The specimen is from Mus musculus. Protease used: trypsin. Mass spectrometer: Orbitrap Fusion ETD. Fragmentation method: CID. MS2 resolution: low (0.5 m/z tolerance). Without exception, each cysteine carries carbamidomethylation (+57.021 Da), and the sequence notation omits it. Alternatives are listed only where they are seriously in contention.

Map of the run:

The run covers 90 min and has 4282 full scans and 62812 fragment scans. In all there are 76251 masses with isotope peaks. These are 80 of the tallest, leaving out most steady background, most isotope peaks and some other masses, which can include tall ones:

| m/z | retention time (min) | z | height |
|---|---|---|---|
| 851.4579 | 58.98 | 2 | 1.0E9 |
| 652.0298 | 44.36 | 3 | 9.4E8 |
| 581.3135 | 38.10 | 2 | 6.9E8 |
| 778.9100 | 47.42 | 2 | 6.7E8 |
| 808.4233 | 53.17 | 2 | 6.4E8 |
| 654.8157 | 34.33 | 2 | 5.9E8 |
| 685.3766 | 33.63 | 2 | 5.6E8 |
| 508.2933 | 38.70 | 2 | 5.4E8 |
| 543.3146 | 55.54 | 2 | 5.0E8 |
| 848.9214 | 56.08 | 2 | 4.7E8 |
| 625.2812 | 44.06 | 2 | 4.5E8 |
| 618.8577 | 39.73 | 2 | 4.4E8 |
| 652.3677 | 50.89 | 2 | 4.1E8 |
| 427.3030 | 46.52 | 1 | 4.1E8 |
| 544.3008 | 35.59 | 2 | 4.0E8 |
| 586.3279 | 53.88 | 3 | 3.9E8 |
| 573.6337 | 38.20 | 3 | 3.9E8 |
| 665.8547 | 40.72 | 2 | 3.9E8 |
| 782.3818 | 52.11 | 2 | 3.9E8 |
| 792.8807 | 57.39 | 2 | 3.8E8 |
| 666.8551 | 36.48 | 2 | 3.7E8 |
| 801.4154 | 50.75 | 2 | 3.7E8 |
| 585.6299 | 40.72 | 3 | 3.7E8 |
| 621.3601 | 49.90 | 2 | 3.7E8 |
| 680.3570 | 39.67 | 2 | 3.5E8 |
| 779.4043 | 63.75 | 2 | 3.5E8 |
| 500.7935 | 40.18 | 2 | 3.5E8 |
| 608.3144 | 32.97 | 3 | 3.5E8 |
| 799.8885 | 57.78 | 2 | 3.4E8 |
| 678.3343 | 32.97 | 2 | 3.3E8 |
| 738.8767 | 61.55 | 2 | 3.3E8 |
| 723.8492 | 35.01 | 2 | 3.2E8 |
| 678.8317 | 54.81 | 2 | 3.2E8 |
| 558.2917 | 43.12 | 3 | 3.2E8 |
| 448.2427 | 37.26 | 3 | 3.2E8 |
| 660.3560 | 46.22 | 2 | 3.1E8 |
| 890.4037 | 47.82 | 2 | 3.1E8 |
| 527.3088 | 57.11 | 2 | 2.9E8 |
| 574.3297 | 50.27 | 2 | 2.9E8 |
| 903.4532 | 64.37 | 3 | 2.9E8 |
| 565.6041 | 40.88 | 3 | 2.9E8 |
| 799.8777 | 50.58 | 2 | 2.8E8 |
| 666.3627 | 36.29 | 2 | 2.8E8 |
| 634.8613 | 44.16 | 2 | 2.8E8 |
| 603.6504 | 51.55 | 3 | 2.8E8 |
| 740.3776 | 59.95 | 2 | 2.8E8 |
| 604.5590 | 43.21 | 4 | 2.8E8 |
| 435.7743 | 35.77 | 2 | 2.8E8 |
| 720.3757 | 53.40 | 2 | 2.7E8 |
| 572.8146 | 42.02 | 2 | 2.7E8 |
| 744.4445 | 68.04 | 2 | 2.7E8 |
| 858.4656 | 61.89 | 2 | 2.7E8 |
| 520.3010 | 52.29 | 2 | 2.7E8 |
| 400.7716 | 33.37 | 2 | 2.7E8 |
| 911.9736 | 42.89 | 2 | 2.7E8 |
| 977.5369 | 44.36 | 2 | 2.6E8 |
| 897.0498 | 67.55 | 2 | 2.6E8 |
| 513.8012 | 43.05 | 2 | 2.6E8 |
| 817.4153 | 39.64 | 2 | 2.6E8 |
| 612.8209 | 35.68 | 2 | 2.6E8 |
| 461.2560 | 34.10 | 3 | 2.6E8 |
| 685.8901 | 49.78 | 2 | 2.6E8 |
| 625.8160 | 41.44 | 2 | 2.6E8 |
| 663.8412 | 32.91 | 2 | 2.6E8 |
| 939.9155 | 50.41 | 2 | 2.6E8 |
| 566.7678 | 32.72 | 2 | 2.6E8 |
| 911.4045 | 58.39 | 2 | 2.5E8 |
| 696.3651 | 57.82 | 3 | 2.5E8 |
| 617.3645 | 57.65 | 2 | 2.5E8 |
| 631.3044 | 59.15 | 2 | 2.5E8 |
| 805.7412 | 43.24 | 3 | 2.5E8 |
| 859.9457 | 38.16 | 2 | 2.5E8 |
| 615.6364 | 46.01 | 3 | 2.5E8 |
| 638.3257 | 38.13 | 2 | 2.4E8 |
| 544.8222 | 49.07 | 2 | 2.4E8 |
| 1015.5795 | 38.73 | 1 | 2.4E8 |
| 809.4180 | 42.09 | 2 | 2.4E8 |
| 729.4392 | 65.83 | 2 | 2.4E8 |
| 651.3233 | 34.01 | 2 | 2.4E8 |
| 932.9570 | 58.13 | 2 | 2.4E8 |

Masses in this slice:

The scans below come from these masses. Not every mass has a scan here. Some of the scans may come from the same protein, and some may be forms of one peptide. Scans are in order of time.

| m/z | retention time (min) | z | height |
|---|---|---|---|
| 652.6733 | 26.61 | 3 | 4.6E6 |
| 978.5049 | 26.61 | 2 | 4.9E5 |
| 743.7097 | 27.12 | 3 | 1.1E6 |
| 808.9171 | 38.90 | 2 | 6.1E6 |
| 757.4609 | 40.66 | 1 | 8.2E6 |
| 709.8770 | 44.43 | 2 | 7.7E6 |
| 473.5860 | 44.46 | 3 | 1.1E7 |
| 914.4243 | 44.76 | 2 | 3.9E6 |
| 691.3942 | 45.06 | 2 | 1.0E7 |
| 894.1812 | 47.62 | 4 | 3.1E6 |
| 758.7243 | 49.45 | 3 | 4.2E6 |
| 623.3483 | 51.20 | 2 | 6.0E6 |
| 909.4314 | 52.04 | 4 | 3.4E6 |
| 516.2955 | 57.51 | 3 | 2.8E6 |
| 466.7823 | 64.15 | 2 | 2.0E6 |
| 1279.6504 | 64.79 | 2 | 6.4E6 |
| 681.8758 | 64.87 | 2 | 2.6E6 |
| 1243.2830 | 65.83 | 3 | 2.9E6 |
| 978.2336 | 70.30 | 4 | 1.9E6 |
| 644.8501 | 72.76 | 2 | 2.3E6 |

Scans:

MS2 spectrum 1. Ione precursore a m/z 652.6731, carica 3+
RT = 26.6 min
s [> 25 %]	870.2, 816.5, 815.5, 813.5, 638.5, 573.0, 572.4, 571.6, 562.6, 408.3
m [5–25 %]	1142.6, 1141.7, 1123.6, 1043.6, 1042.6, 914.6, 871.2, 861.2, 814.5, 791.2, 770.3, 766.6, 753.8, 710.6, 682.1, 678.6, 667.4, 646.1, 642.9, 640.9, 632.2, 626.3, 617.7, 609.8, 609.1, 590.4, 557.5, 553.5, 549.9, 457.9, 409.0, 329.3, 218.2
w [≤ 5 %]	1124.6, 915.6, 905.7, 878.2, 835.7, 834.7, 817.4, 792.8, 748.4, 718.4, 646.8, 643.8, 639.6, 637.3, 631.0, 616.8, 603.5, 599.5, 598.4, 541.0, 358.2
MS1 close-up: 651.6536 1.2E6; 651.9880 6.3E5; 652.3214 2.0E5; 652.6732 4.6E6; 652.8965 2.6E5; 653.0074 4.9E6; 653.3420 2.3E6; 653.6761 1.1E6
Hits:
1) [Carbamyl]-SASSPKPDTKVPQATAEAK, 85%
Labelled peaks: y2 218.2, y3-H2O 329.3, b4-H2O 358.2, y9(2+) or b9(2+) 457.9, b11-H2O(2+) 562.6, b11(2+) 571.6, y11(2+) 572.4, y6 590.4, y18(3+) 609.8, y13(2+) 678.6, b14-H2O(2+) 710.6, y7 718.4, y15(2+) 791.2, b8 813.5, b8 iso1 814.5, y8 815.5, y8 iso1 816.5, y16(2+) 834.7, b17-H2O(2+) 861.2, b17(2+) 870.2, y17(2+) 878.2, b18(2+) 905.7, y9 or b9 914.6, b10 or y10 1042.6, b11-H2O 1123.6, b11 1141.7, b11 iso1 1142.6

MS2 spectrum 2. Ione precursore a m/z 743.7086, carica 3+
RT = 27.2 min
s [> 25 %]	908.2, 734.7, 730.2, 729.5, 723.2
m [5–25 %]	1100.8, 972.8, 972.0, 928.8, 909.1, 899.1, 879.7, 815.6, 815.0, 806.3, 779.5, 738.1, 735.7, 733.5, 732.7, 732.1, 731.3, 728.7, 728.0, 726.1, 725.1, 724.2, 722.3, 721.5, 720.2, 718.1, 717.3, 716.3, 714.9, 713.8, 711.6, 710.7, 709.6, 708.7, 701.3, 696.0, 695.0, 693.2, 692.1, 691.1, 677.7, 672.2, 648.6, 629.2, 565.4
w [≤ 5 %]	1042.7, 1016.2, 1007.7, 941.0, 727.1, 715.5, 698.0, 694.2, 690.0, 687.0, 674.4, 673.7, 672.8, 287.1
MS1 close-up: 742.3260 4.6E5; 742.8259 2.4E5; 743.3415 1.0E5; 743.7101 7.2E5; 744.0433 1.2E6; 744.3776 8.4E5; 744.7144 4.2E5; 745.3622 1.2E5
Hits:
1) [Carbamyl]-TAAKGEATAERPGEAAVASSPSK, 80%
Labelled peaks: b3 287.1, b11(2+) 565.4, y20(3+) 648.6, b7 or y21(3+) 672.2, y22(3+) 696.0, precursor-H2O(3+) 738.1, y16(2+) 779.5, y17(2+) 815.0, y18(2+) 879.7, y19-H2O(2+) 899.1, y19(2+) 908.2, y20(2+) 972.0, y21(2+) 1007.7, y12 1100.8

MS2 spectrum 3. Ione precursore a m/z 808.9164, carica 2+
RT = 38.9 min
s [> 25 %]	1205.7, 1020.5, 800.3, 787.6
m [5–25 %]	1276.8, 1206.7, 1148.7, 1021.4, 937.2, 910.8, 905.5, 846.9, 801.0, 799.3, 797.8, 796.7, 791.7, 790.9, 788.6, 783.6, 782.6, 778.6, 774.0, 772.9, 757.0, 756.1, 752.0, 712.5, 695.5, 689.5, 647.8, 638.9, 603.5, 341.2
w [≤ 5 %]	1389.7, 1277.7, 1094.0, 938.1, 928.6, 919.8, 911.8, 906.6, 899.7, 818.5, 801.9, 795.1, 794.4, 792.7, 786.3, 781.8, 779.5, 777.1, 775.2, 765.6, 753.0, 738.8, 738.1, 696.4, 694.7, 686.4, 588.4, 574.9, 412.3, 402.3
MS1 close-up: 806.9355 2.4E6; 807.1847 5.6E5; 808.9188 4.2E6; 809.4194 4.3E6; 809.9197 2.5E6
Hits:
1) [Carbamyl]-ALLAGKDSETGENIR, 85%
Labelled peaks: b3 341.2, y3 402.3, b4 412.3, y10(2+) 574.9, y5 588.4, y11(2+) 603.5, y12(2+) 638.9, y6 689.5, y13(2+) 695.5, b7 712.5, y14(2+) 752.0, b8-NH3 782.6, b8-NH3 iso1 783.6, precursor-H2O(2+) 800.3, y7 818.5, y8 905.5, y8 iso1 906.6, b9 928.6, y9 1020.5, y9 iso1 1021.4, y10 1148.7, y11 1205.7, y11 iso1 1206.7, y12 1276.8, y12 iso1 1277.7, y13 1389.7

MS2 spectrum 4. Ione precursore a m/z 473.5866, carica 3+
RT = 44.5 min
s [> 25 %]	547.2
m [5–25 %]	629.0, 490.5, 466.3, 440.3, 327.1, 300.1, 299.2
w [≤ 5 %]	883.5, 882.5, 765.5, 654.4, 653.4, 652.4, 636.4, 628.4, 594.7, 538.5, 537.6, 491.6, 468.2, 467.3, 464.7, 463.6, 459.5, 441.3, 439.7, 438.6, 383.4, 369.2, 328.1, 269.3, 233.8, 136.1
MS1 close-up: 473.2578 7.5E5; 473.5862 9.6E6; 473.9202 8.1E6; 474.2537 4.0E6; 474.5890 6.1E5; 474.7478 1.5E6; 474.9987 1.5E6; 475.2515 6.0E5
Hits:
1) YYITIIDAPGHR, 99%
Labelled peaks: y4(2+) 233.8, y5(2+) 269.3, a2 299.2, b2 or y6(2+) 327.1, y3 369.2, y7(2+) 383.4, y8(2+) 439.7, b3 440.3, b3 iso1 441.3, y4 466.3, y9(2+) 490.5, y10(2+) 547.2, y11(2+) 628.4, y6 652.4, y6 iso1 653.4, b5 654.4, y7 765.5, b7 882.5, b7 iso1 883.5

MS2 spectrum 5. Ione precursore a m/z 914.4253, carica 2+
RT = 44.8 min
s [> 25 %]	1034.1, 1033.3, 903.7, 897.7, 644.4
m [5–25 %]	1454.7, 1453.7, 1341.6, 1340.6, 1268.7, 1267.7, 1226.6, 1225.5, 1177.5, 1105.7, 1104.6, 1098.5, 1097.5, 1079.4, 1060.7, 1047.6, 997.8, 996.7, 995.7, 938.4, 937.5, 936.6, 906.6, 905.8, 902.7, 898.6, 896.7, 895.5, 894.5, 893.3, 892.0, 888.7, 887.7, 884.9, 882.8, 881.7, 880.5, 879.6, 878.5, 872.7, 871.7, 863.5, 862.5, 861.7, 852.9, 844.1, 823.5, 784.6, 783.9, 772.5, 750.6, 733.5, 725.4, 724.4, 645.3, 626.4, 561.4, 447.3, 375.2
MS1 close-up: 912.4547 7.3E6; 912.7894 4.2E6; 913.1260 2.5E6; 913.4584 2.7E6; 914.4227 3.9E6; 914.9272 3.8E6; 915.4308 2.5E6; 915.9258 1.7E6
Hits:
1) NFILDQCNVYNSGQR, 99%
Labelled peaks: b3 375.2, y4 447.3, y5 561.4, y6 724.4, y6 iso1 725.4, y13(2+) 783.9, y7 823.5, y8 937.5, y8 iso1 938.4, y9 1097.5, y9 iso1 1098.5, b9 1104.6, b9 iso1 1105.7, y10 1225.5, y10 iso1 1226.6, b10 1267.7, b10 iso1 1268.7, y11 1340.6, y11 iso1 1341.6, y12 1453.7, y12 iso1 1454.7

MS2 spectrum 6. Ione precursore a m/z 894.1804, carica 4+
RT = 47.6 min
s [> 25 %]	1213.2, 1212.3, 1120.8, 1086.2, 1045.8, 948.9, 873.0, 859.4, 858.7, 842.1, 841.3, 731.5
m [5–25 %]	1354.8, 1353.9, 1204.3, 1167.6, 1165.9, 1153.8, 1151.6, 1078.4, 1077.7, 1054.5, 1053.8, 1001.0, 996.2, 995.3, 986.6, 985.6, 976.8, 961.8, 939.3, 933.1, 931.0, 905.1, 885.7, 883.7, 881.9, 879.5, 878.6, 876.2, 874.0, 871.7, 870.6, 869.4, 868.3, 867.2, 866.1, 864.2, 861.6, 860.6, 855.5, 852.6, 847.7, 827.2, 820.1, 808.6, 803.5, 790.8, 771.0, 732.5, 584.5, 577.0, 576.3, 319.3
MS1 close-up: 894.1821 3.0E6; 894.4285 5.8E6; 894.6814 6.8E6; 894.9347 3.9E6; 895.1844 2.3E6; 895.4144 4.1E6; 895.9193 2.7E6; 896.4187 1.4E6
Hits:
1) LTEACAHLRDPDCLLVATDRDPWHPLSDGSR, 99%
Labelled peaks: y3 319.3, b10(2+) 584.5, y7 731.5, y7 iso1 732.5, b21(3+) 808.6, y14(2+) 820.1, b14(2+) 827.2, y15(2+) 855.5, y8 868.3, y8 iso1 869.4, b15(2+) 883.7, y16(2+) 905.1, b16(2+) 933.1, b24(3+) 948.9, y17(2+) 961.8, y9 1054.5, y28(3+) 1077.7, y29(3+) 1120.8, y10 1151.6, b10 1167.6, y21(2+) 1204.3, b21(2+) 1212.3, b23(2+) 1353.9

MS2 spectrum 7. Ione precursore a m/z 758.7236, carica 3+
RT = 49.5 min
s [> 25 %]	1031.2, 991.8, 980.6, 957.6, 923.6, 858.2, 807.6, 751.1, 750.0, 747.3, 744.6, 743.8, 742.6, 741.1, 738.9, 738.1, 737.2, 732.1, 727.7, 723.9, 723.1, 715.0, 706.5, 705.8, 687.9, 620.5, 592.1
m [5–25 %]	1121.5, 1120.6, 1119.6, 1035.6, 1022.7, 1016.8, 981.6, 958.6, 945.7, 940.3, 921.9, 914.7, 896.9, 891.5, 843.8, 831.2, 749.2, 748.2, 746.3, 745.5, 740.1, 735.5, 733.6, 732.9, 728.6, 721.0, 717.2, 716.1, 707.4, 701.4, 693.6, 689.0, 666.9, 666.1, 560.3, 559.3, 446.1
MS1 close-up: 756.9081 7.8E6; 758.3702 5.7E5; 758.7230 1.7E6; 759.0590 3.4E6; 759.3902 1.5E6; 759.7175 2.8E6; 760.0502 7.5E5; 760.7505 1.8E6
Hits:
1) [Carbamyl]-AVTNMTLNFGPQHPAAHGVLR, 75%
Labelled peaks: b5 560.3, y11(2+) 592.1, y12(2+) 620.5, y19(3+) 687.9, y20(3+) 721.0, y15(2+) 807.6, y16(2+) 858.2, y17(2+) 923.6, y9 957.6, y9 iso1 958.6, y18(2+) 980.6, y19(2+) 1031.2, b9 1035.6

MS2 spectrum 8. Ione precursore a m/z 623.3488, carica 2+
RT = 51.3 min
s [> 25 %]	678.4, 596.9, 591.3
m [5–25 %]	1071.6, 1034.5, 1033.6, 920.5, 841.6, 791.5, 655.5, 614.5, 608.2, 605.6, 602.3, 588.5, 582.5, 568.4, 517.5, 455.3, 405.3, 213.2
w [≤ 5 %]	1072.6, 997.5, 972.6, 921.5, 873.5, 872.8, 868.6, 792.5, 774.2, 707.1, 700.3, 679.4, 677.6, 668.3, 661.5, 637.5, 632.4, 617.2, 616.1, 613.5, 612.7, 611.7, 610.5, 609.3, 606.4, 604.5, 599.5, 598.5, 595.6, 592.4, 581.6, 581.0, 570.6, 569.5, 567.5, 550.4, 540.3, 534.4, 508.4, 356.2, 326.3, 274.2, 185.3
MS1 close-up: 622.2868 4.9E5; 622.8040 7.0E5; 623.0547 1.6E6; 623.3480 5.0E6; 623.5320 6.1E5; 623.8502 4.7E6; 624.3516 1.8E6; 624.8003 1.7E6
Hits:
1) LVLELSGEMVR, 99%
Labelled peaks: a2 185.3, b2 213.2, y2 274.2, b3 326.3, y3 405.3, b4 455.3, y9(2+) 517.5, y4 534.4, b5-H2O 550.4, b5 568.4, b5 iso1 569.5, y5 591.3, y5 iso1 592.4, precursor-H2O(2+) 614.5, b6-H2O 637.5, b6 655.5, y6 678.4, y6 iso1 679.4, y7 791.5, y7 iso1 792.5, b8 841.6, y8 920.5, y8 iso1 921.5, b9 972.6, y9 1033.6, y9 iso1 1034.5, b10 1071.6, b10 iso1 1072.6

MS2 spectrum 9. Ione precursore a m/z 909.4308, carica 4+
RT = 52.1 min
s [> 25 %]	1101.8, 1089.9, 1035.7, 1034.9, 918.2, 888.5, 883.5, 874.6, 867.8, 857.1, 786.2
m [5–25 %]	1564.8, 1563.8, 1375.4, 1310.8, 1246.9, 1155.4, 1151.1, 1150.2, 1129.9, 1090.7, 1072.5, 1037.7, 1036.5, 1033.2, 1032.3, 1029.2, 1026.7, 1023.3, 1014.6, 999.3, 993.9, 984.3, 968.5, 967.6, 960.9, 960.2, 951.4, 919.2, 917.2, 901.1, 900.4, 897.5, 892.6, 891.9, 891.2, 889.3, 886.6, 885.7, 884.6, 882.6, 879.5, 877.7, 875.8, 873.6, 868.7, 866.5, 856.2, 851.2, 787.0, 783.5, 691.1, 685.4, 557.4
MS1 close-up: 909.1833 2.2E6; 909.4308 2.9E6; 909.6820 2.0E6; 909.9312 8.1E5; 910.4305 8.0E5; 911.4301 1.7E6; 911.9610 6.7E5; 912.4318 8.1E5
Hits:
1) ANFSLPEKCDYMDEVTYGELEKEEAQPIVTK isolated at M+1, 55%
2) AN[Deamidated]FSLPEKCDYMDEVTYGELEKEEAQPIVTK, 30%
Labelled peaks for the first candidate: y5 557.4, y6 685.4, y14(2+) or b13(2+) 786.2, b14(2+) 851.2, y15(2+) 867.8, b15(2+) 900.4, y16(2+) 918.2, b16(2+) 951.4, y17(2+) 967.6, y9 1014.6, b26(3+) 1026.7, y18(2+) or b17(2+) 1032.3, y26(3+) 1034.9, y27(3+) 1072.5, y19(2+) 1089.9, y20(2+) 1155.4, b21(2+) 1246.9, b22(2+) 1310.8, b23(2+) 1375.4

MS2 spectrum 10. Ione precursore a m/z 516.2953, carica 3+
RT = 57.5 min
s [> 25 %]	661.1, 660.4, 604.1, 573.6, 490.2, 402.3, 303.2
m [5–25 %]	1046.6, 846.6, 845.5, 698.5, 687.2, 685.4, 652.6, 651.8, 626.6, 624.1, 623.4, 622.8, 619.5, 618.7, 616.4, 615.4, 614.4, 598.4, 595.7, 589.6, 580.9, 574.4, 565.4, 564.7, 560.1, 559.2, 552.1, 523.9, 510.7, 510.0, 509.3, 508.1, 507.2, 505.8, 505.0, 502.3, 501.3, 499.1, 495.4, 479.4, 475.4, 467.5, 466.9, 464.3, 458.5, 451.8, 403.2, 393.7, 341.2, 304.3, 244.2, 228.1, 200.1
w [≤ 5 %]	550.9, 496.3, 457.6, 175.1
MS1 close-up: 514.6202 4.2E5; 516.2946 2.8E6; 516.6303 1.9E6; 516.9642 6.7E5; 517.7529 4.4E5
Hits:
1) CKIRVFVGGQINR, 35%
Labelled peaks: y1 175.1, b6-H2O(2+) 393.7, y3 or b3 402.3, y9(2+) 495.4, y10(2+) or b10(2+) 573.6, b12(2+) 687.2

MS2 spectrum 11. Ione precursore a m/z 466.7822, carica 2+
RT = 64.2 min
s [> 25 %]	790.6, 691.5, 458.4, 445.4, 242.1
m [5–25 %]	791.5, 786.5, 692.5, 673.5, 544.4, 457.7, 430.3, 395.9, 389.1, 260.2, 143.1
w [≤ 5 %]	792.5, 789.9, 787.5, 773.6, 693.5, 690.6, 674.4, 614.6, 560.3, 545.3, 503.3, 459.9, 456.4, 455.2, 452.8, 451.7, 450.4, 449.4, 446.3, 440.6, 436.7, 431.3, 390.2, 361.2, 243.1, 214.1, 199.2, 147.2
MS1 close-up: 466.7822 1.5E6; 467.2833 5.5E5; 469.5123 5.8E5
Hits:
1) [Carbamyl]-VVFNGLLK, 85%
Labelled peaks: b1 143.1, y1 147.2, a2 214.1, b2 242.1, y2 260.2, a3 361.2, b3 389.1, b3 iso1 390.2, y7(2+) 395.9, y4 430.3, y4 iso1 431.3, b4 503.3, y5 544.4, y5 iso1 545.3, b5 560.3, b6 673.5, y6 691.5, y6 iso1 692.5, b7 786.5, b7 iso1 787.5, y7 790.6, y7 iso1 791.5

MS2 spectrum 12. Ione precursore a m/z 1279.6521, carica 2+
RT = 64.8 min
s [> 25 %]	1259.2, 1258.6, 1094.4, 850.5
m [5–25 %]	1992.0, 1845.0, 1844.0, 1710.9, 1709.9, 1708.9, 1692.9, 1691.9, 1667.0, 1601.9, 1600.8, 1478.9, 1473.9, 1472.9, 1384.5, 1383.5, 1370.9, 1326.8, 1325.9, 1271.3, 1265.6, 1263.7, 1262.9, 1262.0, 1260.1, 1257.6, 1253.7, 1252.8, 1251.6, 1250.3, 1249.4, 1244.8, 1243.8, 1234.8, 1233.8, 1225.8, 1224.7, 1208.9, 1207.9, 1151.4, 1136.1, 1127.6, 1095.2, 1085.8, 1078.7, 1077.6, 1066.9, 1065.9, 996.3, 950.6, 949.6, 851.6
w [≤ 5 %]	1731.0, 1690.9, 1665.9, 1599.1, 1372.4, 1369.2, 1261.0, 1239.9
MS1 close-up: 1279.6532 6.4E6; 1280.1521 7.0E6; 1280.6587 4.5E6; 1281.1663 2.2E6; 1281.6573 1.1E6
Hits:
1) [Carbamyl]-TLNPVFNEQFTFKVPYSELGGK, 80%
Labelled peaks: y8 850.5, y8 iso1 851.6, y9 949.6, y9 iso1 950.6, y10 1077.6, y19(2+) 1094.4, y20(2+) 1151.4, y21(2+) 1207.9, y11 1224.7, y11 iso1 1225.8, b10 1233.8, b10 iso1 1234.8, y12 1325.9, y12 iso1 1326.8, y13 1472.9, b14-H2O 1690.9, b14-NH3 1691.9, b14-NH3 iso1 1692.9, b14 1708.9, b14 iso1 1709.9, y16 1844.0

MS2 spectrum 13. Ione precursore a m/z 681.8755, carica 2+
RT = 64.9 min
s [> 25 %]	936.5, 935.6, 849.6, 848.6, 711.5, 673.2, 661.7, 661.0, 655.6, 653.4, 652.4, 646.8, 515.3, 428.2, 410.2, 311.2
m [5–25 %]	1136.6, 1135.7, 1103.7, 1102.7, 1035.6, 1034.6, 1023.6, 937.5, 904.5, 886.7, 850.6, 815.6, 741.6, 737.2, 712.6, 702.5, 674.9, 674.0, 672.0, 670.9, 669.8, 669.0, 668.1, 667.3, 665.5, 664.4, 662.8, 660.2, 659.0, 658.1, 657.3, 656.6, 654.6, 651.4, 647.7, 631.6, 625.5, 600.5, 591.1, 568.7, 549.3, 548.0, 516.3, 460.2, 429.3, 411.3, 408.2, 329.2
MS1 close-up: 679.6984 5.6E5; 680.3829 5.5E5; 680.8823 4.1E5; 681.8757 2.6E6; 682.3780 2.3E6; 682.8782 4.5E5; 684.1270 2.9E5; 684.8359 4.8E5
Hits:
1) [Carbamyl]-AITVSPVPFFNK, 85%
Labelled peaks: b3-H2O 311.2, b3 329.2, y3 408.2, b4-H2O 410.2, b4-H2O iso1 411.3, b4 428.2, b4 iso1 429.3, b5 515.3, b5 iso1 516.3, y5 652.4, precursor-H2O(2+) 673.2, b7 711.5, b7 iso1 712.6, y7 848.6, y8 935.6, y9 1034.6, b10 1102.7, b10 iso1 1103.7, y10 1135.7

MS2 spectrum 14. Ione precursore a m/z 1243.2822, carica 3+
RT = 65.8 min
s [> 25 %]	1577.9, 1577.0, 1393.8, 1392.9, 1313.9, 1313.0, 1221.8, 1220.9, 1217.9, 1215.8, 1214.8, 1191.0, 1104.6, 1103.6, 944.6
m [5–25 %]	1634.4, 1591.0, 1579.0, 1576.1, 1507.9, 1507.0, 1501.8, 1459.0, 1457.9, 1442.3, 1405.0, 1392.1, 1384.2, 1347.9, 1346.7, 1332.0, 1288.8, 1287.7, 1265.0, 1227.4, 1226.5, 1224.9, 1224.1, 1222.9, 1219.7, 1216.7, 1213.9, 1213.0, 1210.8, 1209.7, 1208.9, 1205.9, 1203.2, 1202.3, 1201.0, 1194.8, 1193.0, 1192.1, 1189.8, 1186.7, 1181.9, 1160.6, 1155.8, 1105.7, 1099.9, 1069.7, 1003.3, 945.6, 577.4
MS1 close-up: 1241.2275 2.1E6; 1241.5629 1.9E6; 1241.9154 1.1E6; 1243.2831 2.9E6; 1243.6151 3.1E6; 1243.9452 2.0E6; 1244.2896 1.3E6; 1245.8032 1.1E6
Hits:
1) KIGYNPATVPFVPISGWHGDN[Deamidated]MLEPSPNMPWFK, 20%
2) KIGYNPATVPFVPISGWHGDNMLEPSPN[Deamidated]MPWFK, 10%
3) KIGYNPATVPFVPISGWHGDNMLEPSPNMPWFK isolated at M+1, 10%
4) KIGYN[Deamidated]PATVPFVPISGWHGDNMLEPSPNMPWFK, 5%
Labelled peaks for the first candidate: y4 577.4, b9 944.6, b9 iso1 945.6, y9 1103.6, b32(3+) or y32-H2O(3+) 1194.8, y21(2+) 1220.9, b12 1287.7, b12 iso1 1288.8, b24(2+) 1313.0, y24(2+) 1392.9, y25(2+) 1442.3, b28-H2O(2+) 1501.8, y28(2+) 1577.0

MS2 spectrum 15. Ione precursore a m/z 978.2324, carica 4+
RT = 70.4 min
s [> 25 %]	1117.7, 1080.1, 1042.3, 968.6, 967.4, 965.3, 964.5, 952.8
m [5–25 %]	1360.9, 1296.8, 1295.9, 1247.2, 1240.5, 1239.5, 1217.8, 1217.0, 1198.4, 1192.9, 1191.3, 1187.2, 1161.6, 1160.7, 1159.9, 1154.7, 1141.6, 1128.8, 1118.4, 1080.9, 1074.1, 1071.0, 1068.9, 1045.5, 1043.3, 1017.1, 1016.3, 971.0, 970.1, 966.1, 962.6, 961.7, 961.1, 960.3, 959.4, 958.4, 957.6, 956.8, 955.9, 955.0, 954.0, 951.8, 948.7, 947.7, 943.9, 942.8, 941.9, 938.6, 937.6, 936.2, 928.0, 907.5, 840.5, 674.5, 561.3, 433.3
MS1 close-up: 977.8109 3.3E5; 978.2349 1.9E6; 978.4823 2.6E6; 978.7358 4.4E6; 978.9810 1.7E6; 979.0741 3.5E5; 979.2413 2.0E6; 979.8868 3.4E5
Hits:
1) KIELAVFHDAPIGYDDFVANCTIQFEELLQNGSR, 90%
Labelled peaks: y4 433.3, y5 561.3, y6 674.5, b18(2+) 1016.3, y9 1045.5, b22(2+) 1239.5, b23(2+) 1295.9

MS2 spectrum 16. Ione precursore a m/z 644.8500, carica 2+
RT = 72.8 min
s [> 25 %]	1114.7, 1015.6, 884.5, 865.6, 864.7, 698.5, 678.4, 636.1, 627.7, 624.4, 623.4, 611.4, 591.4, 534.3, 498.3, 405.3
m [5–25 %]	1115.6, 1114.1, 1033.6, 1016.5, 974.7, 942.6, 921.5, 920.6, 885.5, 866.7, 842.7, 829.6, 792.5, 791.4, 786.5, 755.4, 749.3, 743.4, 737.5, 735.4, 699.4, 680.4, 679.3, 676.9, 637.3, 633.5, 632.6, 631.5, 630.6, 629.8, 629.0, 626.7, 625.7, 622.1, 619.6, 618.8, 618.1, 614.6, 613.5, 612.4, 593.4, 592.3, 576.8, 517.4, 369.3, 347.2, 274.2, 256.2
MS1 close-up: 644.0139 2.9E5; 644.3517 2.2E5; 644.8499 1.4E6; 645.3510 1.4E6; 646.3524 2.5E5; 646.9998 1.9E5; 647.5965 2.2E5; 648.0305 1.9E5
Against scan 8, this peptide measures about 43.00 Da heavier. The peaks in common include scan 8's y2, y3, y4, y5, y6, y7, y8 and y9. Shifted by that mass: that scan's b2 to 256.2, b3 to 369.3, b4 to 498.3, b5 to 611.4, b6 to 698.5.
Hits:
1) [Carbamyl]-LVLELSGEMVR, 90%
Labelled peaks: b2 256.2, y2 274.2, b3 369.3, y3 405.3, b4 498.3, y4 534.3, y5 591.4, y5 iso1 592.3, b5 611.4, b5 iso1 612.4, precursor-H2O(2+) 636.1, y6 678.4, y6 iso1 679.3, b6 698.5, b6 iso1 699.4, b7-H2O 737.5, b7 755.4, y7 791.4, y7 iso1 792.5, b8 884.5, b8 iso1 885.5, y8 920.6, y8 iso1 921.5, b9 1015.6, b9 iso1 1016.5, y9 1033.6, b10 1114.7

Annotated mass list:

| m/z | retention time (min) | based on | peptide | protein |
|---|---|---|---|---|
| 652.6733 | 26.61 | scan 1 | [Carbamyl]-SASSPKPDTKVPQATAEAK | Cend1 |
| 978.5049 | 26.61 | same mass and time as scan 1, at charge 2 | [Carbamyl]-SASSPKPDTKVPQATAEAK | Cend1 |
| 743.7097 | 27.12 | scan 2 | [Carbamyl]-TAAKGEATAERPGEAAVASSPSK (uncertain) | Marcks, if the peptide is right |
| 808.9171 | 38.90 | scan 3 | [Carbamyl]-ALLAGKDSETGENIR | Hspa9 |
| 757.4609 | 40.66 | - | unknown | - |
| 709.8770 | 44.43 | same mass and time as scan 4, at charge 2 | YYITIIDAPGHR | Eef1a2 |
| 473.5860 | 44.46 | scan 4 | YYITIIDAPGHR | Eef1a2 |
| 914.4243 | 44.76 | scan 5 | NFILDQCNVYNSGQR | Hnrnpul2 |
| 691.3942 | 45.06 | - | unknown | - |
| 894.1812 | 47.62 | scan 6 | LTEACAHLRDPDCLLVATDRDPWHPLSDGSR | Pdxp |
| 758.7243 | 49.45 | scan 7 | [Carbamyl]-AVTNMTLNFGPQHPAAHGVLR (uncertain) | Ndufs2, if the peptide is right |
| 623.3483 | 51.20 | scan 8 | LVLELSGEMVR | Ndufs2 |
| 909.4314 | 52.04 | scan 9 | ANFSLPEKCDYMDEVTYGELEKEEAQPIVTK isolated at M+1 (modification uncertain) | Hnrnpul2 |
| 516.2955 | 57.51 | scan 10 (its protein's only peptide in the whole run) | CKIRVFVGGQINR (only a guess) | Slc12a3, if the peptide is right (rests on one peptide) |
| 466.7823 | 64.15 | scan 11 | [Carbamyl]-VVFNGLLK | Prkce |
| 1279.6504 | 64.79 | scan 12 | [Carbamyl]-TLNPVFNEQFTFKVPYSELGGK (uncertain) | Syt1, if the peptide is right |
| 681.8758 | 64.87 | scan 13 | [Carbamyl]-AITVSPVPFFNK | Dnajc6 |
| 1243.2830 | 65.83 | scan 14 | KIGYNPATVPFVPISGWHGDN[Deamidated]MLEPSPNMPWFK (only a guess) | Eef1a2, if the peptide is right |
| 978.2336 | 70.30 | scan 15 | KIELAVFHDAPIGYDDFVANCTIQFEELLQNGSR | Prkce |
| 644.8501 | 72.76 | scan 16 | [Carbamyl]-LVLELSGEMVR | Ndufs2 |

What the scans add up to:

- Scans 5 and 9: 2 peptides of Heterogeneous nuclear ribonucleoprotein U-like protein 2 (Hnrnpul2, Q00PI9). These scans cover residues 530-544 and 592-622 of its 745 residues.
- Scans 11 and 15: 2 peptides of Protein kinase C epsilon type (Prkce, P16054). These scans cover residues 2-9 and 78-111 of its 737 residues.